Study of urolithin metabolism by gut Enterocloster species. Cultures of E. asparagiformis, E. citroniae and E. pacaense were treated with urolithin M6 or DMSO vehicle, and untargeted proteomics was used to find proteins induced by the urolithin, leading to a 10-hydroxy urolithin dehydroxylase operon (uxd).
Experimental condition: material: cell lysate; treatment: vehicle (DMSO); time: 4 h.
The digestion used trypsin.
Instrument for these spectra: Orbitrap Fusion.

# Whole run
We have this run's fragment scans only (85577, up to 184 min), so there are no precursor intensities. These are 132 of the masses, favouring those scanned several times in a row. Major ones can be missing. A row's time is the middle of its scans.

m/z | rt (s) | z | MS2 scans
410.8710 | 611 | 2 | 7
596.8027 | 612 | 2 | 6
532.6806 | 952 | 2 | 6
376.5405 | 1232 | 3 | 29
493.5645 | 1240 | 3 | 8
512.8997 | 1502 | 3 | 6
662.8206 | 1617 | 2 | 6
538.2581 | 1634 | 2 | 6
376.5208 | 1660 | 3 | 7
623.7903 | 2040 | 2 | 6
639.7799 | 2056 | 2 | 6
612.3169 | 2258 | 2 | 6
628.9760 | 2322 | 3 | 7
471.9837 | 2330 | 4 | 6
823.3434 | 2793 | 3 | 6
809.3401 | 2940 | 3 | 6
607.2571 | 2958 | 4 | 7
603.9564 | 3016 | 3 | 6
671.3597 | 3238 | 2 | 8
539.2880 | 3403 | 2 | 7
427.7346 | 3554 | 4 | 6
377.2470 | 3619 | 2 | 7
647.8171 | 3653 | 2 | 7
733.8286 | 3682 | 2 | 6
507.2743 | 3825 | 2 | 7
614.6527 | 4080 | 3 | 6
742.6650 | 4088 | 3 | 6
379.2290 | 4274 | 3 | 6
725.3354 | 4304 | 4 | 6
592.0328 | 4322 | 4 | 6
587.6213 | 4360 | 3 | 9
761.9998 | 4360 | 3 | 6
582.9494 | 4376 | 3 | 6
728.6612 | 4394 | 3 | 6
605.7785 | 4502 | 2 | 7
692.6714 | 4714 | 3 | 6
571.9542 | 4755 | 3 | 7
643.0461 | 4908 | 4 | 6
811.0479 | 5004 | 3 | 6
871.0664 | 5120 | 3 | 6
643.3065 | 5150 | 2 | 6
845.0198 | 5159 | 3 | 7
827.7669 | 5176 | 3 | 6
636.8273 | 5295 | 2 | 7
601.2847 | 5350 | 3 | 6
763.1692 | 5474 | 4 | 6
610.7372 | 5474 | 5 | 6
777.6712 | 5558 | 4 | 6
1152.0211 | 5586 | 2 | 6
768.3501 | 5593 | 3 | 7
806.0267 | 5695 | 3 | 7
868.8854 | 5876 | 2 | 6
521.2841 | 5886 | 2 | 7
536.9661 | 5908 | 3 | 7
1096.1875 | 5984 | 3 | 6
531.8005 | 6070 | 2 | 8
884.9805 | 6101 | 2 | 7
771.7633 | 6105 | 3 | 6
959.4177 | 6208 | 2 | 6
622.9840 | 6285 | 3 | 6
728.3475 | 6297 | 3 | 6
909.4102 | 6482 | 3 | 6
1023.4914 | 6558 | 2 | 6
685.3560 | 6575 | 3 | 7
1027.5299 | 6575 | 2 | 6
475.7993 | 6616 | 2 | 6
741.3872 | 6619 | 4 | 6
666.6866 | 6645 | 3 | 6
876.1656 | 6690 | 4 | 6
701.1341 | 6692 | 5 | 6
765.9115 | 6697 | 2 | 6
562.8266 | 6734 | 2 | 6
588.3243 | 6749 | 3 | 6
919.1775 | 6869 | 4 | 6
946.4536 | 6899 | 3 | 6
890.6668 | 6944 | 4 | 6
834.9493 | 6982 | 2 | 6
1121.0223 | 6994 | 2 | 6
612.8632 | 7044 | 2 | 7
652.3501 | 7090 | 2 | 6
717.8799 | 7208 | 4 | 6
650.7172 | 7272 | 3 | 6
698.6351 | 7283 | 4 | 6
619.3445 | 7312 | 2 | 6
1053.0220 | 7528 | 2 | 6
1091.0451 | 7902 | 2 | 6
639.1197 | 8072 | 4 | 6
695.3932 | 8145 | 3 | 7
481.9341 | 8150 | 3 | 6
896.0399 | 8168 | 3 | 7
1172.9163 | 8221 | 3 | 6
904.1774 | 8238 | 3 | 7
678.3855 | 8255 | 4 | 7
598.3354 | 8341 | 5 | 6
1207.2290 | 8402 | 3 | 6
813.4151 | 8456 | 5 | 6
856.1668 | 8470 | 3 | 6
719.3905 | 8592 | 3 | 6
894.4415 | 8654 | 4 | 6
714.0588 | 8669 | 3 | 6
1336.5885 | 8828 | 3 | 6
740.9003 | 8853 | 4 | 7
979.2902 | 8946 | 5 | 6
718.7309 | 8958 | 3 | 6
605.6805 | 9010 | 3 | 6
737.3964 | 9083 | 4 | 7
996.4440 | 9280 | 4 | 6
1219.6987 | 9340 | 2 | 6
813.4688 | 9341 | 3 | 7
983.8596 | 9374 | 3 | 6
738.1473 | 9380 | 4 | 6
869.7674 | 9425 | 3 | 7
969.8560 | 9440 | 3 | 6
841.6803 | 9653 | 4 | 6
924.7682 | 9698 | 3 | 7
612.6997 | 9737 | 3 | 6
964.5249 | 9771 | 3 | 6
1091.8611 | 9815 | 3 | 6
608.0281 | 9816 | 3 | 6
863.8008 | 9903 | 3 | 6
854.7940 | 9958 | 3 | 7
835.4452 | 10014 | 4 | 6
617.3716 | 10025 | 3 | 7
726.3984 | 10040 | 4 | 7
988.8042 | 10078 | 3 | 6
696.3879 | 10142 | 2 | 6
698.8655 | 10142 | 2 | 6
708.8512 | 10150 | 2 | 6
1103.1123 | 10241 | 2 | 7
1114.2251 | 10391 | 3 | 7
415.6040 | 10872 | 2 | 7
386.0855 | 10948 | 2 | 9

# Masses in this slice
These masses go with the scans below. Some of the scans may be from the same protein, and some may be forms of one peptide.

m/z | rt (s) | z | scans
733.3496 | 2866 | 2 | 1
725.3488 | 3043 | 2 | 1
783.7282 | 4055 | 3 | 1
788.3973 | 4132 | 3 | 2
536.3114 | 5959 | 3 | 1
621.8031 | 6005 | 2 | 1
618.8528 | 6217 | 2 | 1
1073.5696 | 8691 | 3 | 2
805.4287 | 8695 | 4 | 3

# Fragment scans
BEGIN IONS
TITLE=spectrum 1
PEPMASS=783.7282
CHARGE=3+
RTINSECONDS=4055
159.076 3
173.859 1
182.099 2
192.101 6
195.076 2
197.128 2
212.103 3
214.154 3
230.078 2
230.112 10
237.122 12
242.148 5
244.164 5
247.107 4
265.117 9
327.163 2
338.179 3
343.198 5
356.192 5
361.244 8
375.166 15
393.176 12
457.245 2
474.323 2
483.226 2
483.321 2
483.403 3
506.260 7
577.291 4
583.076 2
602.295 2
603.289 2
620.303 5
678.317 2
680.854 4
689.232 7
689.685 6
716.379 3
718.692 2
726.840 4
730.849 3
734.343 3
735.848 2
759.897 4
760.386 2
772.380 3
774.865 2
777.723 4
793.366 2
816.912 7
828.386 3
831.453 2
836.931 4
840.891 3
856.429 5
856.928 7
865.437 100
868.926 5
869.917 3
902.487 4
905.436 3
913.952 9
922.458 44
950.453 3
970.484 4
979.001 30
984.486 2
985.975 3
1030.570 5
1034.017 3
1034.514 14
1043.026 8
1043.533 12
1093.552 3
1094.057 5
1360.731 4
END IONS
Peak assignments:
ion	m/z
y3 +TIK	361.244
y4 +I	474.323
y7 +NNE	831.453
y8 +A	902.487
y12^2+	680.854
y13^2+ +A	716.379
y14^2+ +S	759.897
y15^2+ +N	816.912
y16^2+ +P	865.437
y17^2+ +N	922.458
y18^2+ +L	979.001
y19^2+ +Q	1043.026
y20^2+ +T	1093.552
b2 +YT	265.117
b3 +Q	393.176
b4 +L	506.260
b5 +N	620.303
y16-H2O^2+	856.429
y16-NH3^2+	856.928
y17-NH3^2+	913.952
y18-NH3^2+	970.484
y19-H2O^2+	1034.017
y19-NH3^2+	1034.514
b2-H2O	247.107
b3-H2O	375.166
b5-H2O	602.295
a2	237.122
precursor-H2O^3+	777.723
SA internal	159.076
NP internal	212.103
QL-CO internal	214.154
TQ internal	230.112
QL internal	242.148
TQL internal	343.198
QLN internal	356.192
y19^2+ isotope	1043.533
y20^2+ isotope	1094.057
Putative IDs: {"YTQLNPNSASQDKANNEITIK": "99%"}
Source protein: a variant or close relative of Stage 0 sporulation protein A homolog (ABID13_001715, A0A3E2VE47, Enterocloster citroniae)

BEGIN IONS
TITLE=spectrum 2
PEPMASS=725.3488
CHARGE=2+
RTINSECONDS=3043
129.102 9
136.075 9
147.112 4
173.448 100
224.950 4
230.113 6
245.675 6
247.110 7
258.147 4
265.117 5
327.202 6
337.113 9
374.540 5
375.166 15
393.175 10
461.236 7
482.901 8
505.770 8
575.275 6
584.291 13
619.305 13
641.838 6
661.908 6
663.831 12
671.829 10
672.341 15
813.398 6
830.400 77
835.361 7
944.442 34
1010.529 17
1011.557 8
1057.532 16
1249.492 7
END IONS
Peak assignments:
ion	m/z
y1 +K	147.112
y4 +AQD	461.236
y6 +SA	619.305
y8 +PN	830.400
y9 +N	944.442
y10 +L	1057.532
b2 +YT	265.117
b3 +Q	393.175
y1-H2O	129.102
y11-H2O^2+	584.291
b2-H2O	247.110
b3-H2O	375.166
b7-H2O	813.398
TQ internal	230.113
Y immonium	136.075
Putative IDs: {"YTQLNPNSAAQDK": "95%"}
Source protein: Stage 0 sporulation protein A homolog (ABID13_001715, A0A3E2VE47, Enterocloster citroniae)

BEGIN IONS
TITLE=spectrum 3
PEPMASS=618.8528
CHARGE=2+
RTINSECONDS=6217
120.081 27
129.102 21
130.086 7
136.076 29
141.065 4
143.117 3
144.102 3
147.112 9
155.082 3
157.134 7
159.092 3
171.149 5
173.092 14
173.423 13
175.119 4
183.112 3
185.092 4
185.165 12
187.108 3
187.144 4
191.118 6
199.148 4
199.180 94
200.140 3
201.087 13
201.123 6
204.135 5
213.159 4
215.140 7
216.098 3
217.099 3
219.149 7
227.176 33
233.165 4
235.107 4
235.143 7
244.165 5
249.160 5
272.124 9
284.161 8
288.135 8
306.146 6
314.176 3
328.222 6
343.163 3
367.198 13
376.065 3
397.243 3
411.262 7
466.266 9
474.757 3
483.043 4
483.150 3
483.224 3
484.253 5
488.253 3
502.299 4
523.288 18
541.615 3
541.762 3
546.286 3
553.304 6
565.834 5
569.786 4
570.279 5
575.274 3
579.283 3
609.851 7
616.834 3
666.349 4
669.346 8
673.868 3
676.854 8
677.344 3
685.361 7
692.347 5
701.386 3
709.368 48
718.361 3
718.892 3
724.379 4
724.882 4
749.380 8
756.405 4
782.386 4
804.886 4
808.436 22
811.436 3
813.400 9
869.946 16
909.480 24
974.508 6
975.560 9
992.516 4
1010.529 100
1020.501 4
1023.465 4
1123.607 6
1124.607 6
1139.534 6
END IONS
Peak assignments:
ion	m/z
y1 +K	147.112
y3 +GY	367.198
y4 +V	466.266
y5 +G	523.288
y6 +W	709.368
y7 +V	808.436
y8 +T	909.480
y9 +T	1010.529
y10 +I	1123.607
b2 +II	227.176
b3 +T	328.222
y1-H2O	129.102
y1-NH3	130.086
y6-NH3	692.347
y9-H2O	992.516
y10-H2O^2+	553.304
b4-H2O	411.262
a2	199.180
precursor-H2O^2+	609.851
TV-H2O internal	183.112
IT-CO internal	187.144
TV internal	201.123
IT internal	215.140
TTVW internal	488.253
Y immonium	136.076
W immonium	159.092
y10 isotope	1124.607
Putative IDs: {"IITTVWGVGYK": "98%"}
Source protein: Stage 0 sporulation protein A homolog (ABID13_001715, A0A3E2VE47, Enterocloster citroniae)

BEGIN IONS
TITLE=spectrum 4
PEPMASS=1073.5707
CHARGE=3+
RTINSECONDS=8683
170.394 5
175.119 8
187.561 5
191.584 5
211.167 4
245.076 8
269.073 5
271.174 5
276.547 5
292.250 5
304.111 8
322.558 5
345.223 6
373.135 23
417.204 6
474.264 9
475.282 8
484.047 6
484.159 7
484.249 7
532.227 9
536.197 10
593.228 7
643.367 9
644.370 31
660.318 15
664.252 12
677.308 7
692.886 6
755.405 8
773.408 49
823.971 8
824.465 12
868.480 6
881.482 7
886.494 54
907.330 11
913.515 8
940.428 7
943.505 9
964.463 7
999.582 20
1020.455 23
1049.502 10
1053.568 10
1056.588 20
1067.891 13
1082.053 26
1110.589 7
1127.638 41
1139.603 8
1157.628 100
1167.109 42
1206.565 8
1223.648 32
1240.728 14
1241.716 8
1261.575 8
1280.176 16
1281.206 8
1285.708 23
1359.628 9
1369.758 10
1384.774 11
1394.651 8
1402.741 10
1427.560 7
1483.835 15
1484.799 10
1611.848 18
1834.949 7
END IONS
Peak assignments:
ion	m/z
y1 +R	175.119
y8	913.515
y10 +PF	1157.628
y11 +K	1285.708
y11^2+	643.367
y12 +V	1384.774
y13 +V	1483.835
y14^2+ +Y	823.971
y15^2+ +D	881.482
y20^2+	1082.053
y22^2+ +GL	1167.109
y23^2+ +L	1223.648
y24^2+ +I	1280.176
b3 +STD	304.111
b4 +L	417.204
b5 +D	532.227
b6 +K	660.318
b7 +I	773.408
b8 +L	886.494
b9 +G	943.505
b10 +L	1056.588
y10-H2O	1139.603
b7-H2O	755.405
b8-H2O	868.480
precursor-NH3^3+	1067.891
Putative IDs: {"STDLDKILGLGTGADDYVVKPFNPLELTAR": "99%"}
Source protein: Stage 0 sporulation protein A homolog (ABID13_001715, A0A3E2VE47, Enterocloster citroniae)

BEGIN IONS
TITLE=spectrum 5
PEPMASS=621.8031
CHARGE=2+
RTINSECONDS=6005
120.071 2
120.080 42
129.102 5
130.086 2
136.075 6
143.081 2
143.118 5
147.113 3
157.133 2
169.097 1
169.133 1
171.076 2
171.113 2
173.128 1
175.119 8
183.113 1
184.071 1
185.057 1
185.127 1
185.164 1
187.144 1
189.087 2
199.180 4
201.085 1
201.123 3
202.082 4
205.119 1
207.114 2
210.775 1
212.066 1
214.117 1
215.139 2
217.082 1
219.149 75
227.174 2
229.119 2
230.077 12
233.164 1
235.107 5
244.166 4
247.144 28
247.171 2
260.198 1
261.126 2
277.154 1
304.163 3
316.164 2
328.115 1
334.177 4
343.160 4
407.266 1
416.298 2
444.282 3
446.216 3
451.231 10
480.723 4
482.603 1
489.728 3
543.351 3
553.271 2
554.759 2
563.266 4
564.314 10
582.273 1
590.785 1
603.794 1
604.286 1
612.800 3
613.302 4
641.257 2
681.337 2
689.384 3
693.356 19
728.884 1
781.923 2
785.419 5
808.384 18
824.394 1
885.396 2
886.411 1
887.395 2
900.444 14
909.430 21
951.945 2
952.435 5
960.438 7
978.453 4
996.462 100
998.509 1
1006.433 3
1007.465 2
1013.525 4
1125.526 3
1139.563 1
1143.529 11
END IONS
Peak assignments:
ion	m/z
y1 +R	175.119
y2 +E	304.163
y3 +F	451.231
y4 +I	564.314
y5 +E	693.356
y6 +D	808.384
y7 +T	909.430
y8 +S	996.462
y9 +F	1143.529
b2 +VF	247.144
b3 +S	334.177
y7-H2O^2+	446.216
y8-H2O	978.453
y8-H2O^2+	489.728
y9-H2O	1125.526
y9-H2O^2+	563.266
b3-H2O	316.164
a2	219.149
precursor-H2O^2+	612.800
ST-H2O internal	171.076
ST internal	189.087
FS-CO internal	207.114
TD internal	217.082
FS internal	235.107
F immonium	120.080
precursor-H2O^2+ isotope	613.302
Putative IDs: {"VFSTDEIFER": "99%"}
Source protein: Stage 0 sporulation protein A homolog (ABID13_001715, A0A3E2VE47, Enterocloster citroniae)

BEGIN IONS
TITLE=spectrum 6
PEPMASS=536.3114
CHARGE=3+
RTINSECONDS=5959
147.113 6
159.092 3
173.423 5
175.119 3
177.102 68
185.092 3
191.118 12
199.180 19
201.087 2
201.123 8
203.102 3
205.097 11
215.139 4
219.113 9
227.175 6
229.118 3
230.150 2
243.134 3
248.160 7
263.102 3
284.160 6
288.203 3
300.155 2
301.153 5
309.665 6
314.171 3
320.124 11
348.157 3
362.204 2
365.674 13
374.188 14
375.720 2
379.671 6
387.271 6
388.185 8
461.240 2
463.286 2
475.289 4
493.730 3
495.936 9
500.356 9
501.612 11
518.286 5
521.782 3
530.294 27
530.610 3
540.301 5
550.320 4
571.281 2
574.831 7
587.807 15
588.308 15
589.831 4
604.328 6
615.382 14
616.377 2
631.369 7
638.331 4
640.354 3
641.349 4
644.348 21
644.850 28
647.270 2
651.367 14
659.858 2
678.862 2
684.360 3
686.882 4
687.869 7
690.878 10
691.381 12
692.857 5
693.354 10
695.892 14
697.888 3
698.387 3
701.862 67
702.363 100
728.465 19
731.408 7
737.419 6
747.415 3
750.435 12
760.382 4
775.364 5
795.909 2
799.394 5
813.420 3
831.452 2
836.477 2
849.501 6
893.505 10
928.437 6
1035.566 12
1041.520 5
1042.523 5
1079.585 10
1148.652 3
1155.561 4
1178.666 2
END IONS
Compared with scan 3, the neutral mass is about 370.22 Da heavier. The peaks in common include scan 3's b2 and y1. Moved by the same mass: scan 3's y3 to 737.419 (y6 here), y5 to 893.505 (y8 here), y6 to 1079.585 (y9 here).
Peak assignments:
ion	m/z
y1 +K	147.113
y6	737.419
y8 +GV	893.505
y9 +W	1079.585
y9^2+	540.301
y10^2+ +V	589.831
y11^2+ +T	640.354
y12^2+ +T	690.878
y13^2+ +I	747.415
b2 +II	227.175
a2	199.180
W immonium	159.092
y12^2+ isotope	691.381
Putative IDs: {"IITTVWGVGYKIEK": "90%"}
Source protein: Stage 0 sporulation protein A homolog (ABID13_001715, A0A3E2VE47, Enterocloster citroniae)
Probable second peptide in the scan: FAELLGEVVTSSTKK, 3+, precursor 536.97. Ions: b2 219.113, b3 348.157, b4 461.240, y4 463.286, y5 550.320, y6 651.367, y7 750.435, b7 760.382, y8 849.501, y10 1035.566, y11 1148.652

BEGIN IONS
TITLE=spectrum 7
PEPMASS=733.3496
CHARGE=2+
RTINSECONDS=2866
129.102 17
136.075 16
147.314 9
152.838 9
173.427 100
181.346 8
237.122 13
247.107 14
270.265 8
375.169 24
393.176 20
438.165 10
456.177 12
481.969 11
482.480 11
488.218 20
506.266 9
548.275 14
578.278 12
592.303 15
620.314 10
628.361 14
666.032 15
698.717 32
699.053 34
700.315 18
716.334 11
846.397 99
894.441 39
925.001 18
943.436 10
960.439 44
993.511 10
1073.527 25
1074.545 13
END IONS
Against scan 1, this peptide measures about 883.48 Da lighter. Shared peaks include that scan's b3, b4 and b5. Shifted by that mass, divided by the ion's charge: that scan's y15^2+ to 375.169 (y7^2+ here).
Peak assignments:
ion	m/z
y5	548.275
y7^2+ +NS	375.169
y8 +P	846.397
y9 +N	960.439
y10 +L	1073.527
b3 +YTQ	393.176
b4 +L	506.266
b5 +N	620.314
y1-H2O	129.102
b2-H2O	247.107
a2	237.122
Y immonium	136.075
Putative IDs: {"YTQLNPNSASQDK": "90%"}
Source protein: a variant or close relative of Stage 0 sporulation protein A homolog (ABID13_001715, A0A3E2VE47, Enterocloster citroniae)

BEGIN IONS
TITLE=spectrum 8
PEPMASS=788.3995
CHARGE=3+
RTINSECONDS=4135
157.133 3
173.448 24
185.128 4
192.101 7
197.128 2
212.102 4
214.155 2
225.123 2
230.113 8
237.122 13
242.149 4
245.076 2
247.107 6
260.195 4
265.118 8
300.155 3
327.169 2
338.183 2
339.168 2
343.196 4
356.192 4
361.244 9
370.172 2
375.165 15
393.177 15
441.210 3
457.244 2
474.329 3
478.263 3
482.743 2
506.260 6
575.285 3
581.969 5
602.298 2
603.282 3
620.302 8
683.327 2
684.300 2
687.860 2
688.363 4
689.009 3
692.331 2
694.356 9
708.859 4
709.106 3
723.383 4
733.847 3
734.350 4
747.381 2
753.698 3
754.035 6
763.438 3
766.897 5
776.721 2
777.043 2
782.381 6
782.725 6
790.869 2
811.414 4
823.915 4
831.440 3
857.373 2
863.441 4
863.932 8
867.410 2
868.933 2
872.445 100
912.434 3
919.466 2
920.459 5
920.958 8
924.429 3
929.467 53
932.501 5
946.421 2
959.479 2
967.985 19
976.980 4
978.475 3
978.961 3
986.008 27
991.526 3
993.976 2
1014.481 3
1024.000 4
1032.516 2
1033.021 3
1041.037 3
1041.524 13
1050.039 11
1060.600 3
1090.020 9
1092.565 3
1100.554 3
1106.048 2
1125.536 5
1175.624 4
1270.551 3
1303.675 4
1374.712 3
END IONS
Relative to scan 2, this peptide measures about 913.49 Da heavier. The peaks in common include scan 2's b2 and b3. Moved by the same mass: that scan's y1 to 1060.600 (y9 here), y4 to 1374.712 (y12 here).
Peak assignments:
ion	m/z
y2 +IK	260.195
y3 +T	361.244
y4 +I	474.329
y8	932.501
y9 +K	1060.600
y10 +D	1175.624
y11 +Q	1303.675
y12 +A	1374.712
y12^2+	687.860
y13^2+ +A	723.383
y14^2+ +S	766.897
y15^2+ +N	823.915
y16^2+ +P	872.445
y17^2+ +N	929.467
y18^2+ +L	986.008
y19^2+ +Q	1050.039
y20^2+ +T	1100.554
b2 +YT	265.118
b3 +Q	393.177
b4 +L	506.260
b5 +N	620.302
y16-H2O^2+	863.441
y16-NH3^2+	863.932
y17-H2O^2+	920.459
y17-NH3^2+	920.958
y19-H2O^2+	1041.037
y19-NH3^2+	1041.524
b2-H2O	247.107
b3-H2O	375.165
b5-H2O	602.298
b5-NH3	603.282
a2	237.122
a4	478.263
precursor-NH3^3+	782.725
NP internal	212.102
QL-CO internal	214.155
TQ internal	230.113
QL internal	242.149
TQL internal	343.196
QLN internal	356.192
PNSA internal	370.172
PNSAA internal	441.210
Putative IDs: {"YTQLNPNSAAQDKTNNEITIK": "99%"}
Source protein: Stage 0 sporulation protein A homolog (ABID13_001715, A0A3E2VE47, Enterocloster citroniae)

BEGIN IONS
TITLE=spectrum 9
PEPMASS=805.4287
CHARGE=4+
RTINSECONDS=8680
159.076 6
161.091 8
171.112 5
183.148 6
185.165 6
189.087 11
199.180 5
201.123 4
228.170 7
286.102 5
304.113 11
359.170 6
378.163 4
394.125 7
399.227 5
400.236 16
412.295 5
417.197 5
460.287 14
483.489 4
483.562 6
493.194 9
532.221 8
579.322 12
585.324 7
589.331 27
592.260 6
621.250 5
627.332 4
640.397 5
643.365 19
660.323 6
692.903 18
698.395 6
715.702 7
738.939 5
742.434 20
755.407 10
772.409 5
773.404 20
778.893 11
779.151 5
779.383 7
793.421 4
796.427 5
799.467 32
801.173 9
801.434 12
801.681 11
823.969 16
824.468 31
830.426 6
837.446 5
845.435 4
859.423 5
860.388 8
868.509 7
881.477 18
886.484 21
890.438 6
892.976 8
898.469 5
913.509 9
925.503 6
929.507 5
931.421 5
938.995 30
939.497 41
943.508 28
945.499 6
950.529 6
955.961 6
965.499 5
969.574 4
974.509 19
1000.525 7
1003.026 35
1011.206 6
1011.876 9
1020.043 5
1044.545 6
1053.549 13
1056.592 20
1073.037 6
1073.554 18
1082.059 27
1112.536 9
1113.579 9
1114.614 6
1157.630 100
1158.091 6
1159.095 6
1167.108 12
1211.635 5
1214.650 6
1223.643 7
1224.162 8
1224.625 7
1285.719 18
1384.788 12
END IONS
Same neutral mass as scan 4, in a different charge state and at about the same time. Shared peaks include that scan's y11, y11^2+, y12, y14^2+, y15^2+, y20^2+, y22^2+ and y23^2+.
Peak assignments:
ion	m/z
y4	460.287
y5 +E	589.331
y7 +PL	799.467
y7^2+	400.236
y8 +N	913.509
y10 +PF	1157.630
y10^2+	579.322
y11 +K	1285.719
y11^2+	643.365
y12 +V	1384.788
y12^2+	692.903
y13^2+ +V	742.434
y14^2+ +Y	823.969
y15^2+ +D	881.477
y16^2+ +D	938.995
y17^2+ +A	974.509
y18^2+ +G	1003.026
y19^2+ +T	1053.549
y20^2+ +G	1082.059
y22^2+ +GL	1167.108
y23^2+ +L	1223.643
y29^3+	1044.545
b2 +ST	189.087
b3 +D	304.113
b4 +L	417.197
b5 +D	532.221
b6 +K	660.323
b7 +I	773.404
b8 +L	886.484
b9 +G	943.508
b10 +L	1056.592
b12 +GT	1214.650
y17-H2O^2+	965.499
y20-H2O^2+	1073.037
y20-NH3^2+	1073.554
y22-H2O^2+	1158.091
b3-H2O	286.102
b9-H2O	925.503
b13-H2O^2+	627.332
b17-H2O^2+	859.423
a2	161.091
precursor-NH3^4+	801.173
GT internal	159.076
LG internal	171.112
VK internal	228.170
PFN internal	359.170
DYV internal	378.163
DDY internal	394.125
DDYV internal	493.194
y14^2+ isotope	824.468
y16^2+ isotope	939.497
Putative IDs: {"STDLDKILGLGTGADDYVVKPFNPLELTAR": "99%"}
Source protein: Stage 0 sporulation protein A homolog (ABID13_001715, A0A3E2VE47, Enterocloster citroniae)

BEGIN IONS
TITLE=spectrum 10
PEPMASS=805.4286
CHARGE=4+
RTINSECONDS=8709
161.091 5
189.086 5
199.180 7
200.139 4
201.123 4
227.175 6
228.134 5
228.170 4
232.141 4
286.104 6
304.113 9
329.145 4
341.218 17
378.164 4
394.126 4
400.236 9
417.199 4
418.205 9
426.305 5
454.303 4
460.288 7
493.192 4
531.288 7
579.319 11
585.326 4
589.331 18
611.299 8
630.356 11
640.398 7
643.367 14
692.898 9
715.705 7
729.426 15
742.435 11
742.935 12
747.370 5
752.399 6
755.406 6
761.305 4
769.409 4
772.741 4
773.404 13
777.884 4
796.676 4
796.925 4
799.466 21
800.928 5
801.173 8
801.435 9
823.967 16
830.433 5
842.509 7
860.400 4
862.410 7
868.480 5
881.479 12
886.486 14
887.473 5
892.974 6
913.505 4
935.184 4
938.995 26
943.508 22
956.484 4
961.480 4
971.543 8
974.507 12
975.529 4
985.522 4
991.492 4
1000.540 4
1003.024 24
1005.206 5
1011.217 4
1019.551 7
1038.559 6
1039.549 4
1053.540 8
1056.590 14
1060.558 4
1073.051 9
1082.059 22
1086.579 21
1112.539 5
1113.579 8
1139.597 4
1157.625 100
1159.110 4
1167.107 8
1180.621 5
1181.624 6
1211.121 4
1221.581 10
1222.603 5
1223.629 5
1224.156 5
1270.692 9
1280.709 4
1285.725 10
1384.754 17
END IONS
Same precursor as scan 9 and at about the same time. Recurring here: that scan's y14^2+, y15^2+, y16^2+, y17^2+, y18^2+, y19^2+, y20^2+ and y22^2+.
Peak assignments:
ion	m/z
y4	460.288
y5 +E	589.331
y7 +PL	799.466
y7^2+	400.236
y8 +N	913.505
y10 +PF	1157.625
y10^2+	579.319
y11 +K	1285.725
y11^2+	643.367
y12^2+ +V	692.898
y13^2+ +V	742.435
y14^2+ +Y	823.967
y15^2+ +D	881.479
y16^2+ +D	938.995
y17^2+ +A	974.507
y18^2+ +G	1003.024
y19^2+ +T	1053.540
y20^2+ +G	1082.059
y22^2+ +GL	1167.107
b2 +ST	189.086
b3 +D	304.113
b4 +L	417.199
b7 +DKI	773.404
b8 +L	886.486
b9 +G	943.508
b10 +L	1056.590
b22^3+	769.409
y20-H2O^2+	1073.051
b3-H2O	286.104
b8-H2O	868.480
b16-H2O^2+	777.884
a2	161.091
precursor-H2O^4+	800.928
precursor-NH3^4+	801.173
GLG internal	228.134
VK internal	228.170
DYV internal	378.164
DDY internal	394.126
DDYV internal	493.192
y13^2+ isotope	742.935
Putative IDs: {"STDLDKILGLGTGADDYVVKPFNPLELTAR": "99%"}
Source protein: Stage 0 sporulation protein A homolog (ABID13_001715, A0A3E2VE47, Enterocloster citroniae)
Probable second peptide in the scan: ILNIADEIVVIADGR, 2+, precursor 805.96. Ions: b2 227.175, y2 232.141, b3 341.218, y4 418.205, b4 454.303, y5 531.288, y6 630.356, y7 729.426, y8 842.509, y10 1086.579, y12 1270.692

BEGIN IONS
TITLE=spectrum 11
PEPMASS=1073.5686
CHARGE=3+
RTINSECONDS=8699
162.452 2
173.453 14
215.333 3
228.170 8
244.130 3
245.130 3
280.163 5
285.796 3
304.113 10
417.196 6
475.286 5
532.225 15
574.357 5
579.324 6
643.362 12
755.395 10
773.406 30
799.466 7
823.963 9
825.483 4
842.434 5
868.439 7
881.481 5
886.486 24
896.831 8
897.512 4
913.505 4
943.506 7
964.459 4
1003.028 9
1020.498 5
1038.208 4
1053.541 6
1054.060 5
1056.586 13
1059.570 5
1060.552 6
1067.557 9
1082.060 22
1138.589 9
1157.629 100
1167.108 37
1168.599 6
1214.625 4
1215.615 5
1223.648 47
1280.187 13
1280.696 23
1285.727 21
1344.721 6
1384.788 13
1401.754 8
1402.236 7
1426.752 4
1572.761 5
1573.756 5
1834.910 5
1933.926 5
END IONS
Same neutral mass as scan 10, in a different charge state and at about the same time. Recurring here: scan 10's y11, y11^2+, y14^2+, y15^2+, y18^2+, y19^2+, y20^2+ and y22^2+.
Peak assignments:
ion	m/z
y7	799.466
y8 +N	913.505
y10 +PF	1157.629
y10^2+	579.324
y11 +K	1285.727
y11^2+	643.362
y12 +V	1384.788
y14^2+ +YV	823.963
y15^2+ +D	881.481
y18^2+ +GAD	1003.028
y19^2+ +T	1053.541
y20^2+ +G	1082.060
y21^2+ +L	1138.589
y22^2+ +G	1167.108
y23^2+ +L	1223.648
y24^2+ +I	1280.187
y26^2+ +DK	1401.754
b3 +STD	304.113
b4 +L	417.196
b5 +D	532.225
b7 +KI	773.406
b8 +L	886.486
b9 +G	943.506
b10 +L	1056.586
b16	1572.761
b18 +YV	1834.910
y23-H2O^2+	1214.625
b7-H2O	755.395
precursor-H2O^3+	1067.557
VK internal	228.170
DK internal	244.130
y24^2+ isotope	1280.696
b16 isotope	1573.756
Putative IDs: {"STDLDKILGLGTGADDYVVKPFNPLELTAR": "99%"}
Source protein: Stage 0 sporulation protein A homolog (ABID13_001715, A0A3E2VE47, Enterocloster citroniae)

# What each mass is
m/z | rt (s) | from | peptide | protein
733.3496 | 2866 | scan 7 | YTQLNPNSASQDK | a variant or close relative of Stage 0 sporulation protein A homolog (A0A3E2VE47)
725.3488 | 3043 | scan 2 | YTQLNPNSAAQDK | Stage 0 sporulation protein A homolog (A0A3E2VE47)
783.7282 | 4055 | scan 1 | YTQLNPNSASQDKANNEITIK | a variant or close relative of Stage 0 sporulation protein A homolog (A0A3E2VE47)
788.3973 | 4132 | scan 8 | YTQLNPNSAAQDKTNNEITIK | Stage 0 sporulation protein A homolog (A0A3E2VE47)
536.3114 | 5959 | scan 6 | IITTVWGVGYKIEK | Stage 0 sporulation protein A homolog (A0A3E2VE47)
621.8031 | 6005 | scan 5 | VFSTDEIFER | Stage 0 sporulation protein A homolog (A0A3E2VE47)
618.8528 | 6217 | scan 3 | IITTVWGVGYK | Stage 0 sporulation protein A homolog (A0A3E2VE47)
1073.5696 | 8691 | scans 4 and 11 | STDLDKILGLGTGADDYVVKPFNPLELTAR | Stage 0 sporulation protein A homolog (A0A3E2VE47)
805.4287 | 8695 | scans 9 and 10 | STDLDKILGLGTGADDYVVKPFNPLELTAR | Stage 0 sporulation protein A homolog (A0A3E2VE47)

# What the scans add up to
- Scans 1, 2, 3, 4, 5, 6, 7, 8, 9, 10 and 11: 8 peptides of Stage 0 sporulation protein A homolog (ABID13_001715, A0A3E2VE47, Enterocloster citroniae) or of its close relatives.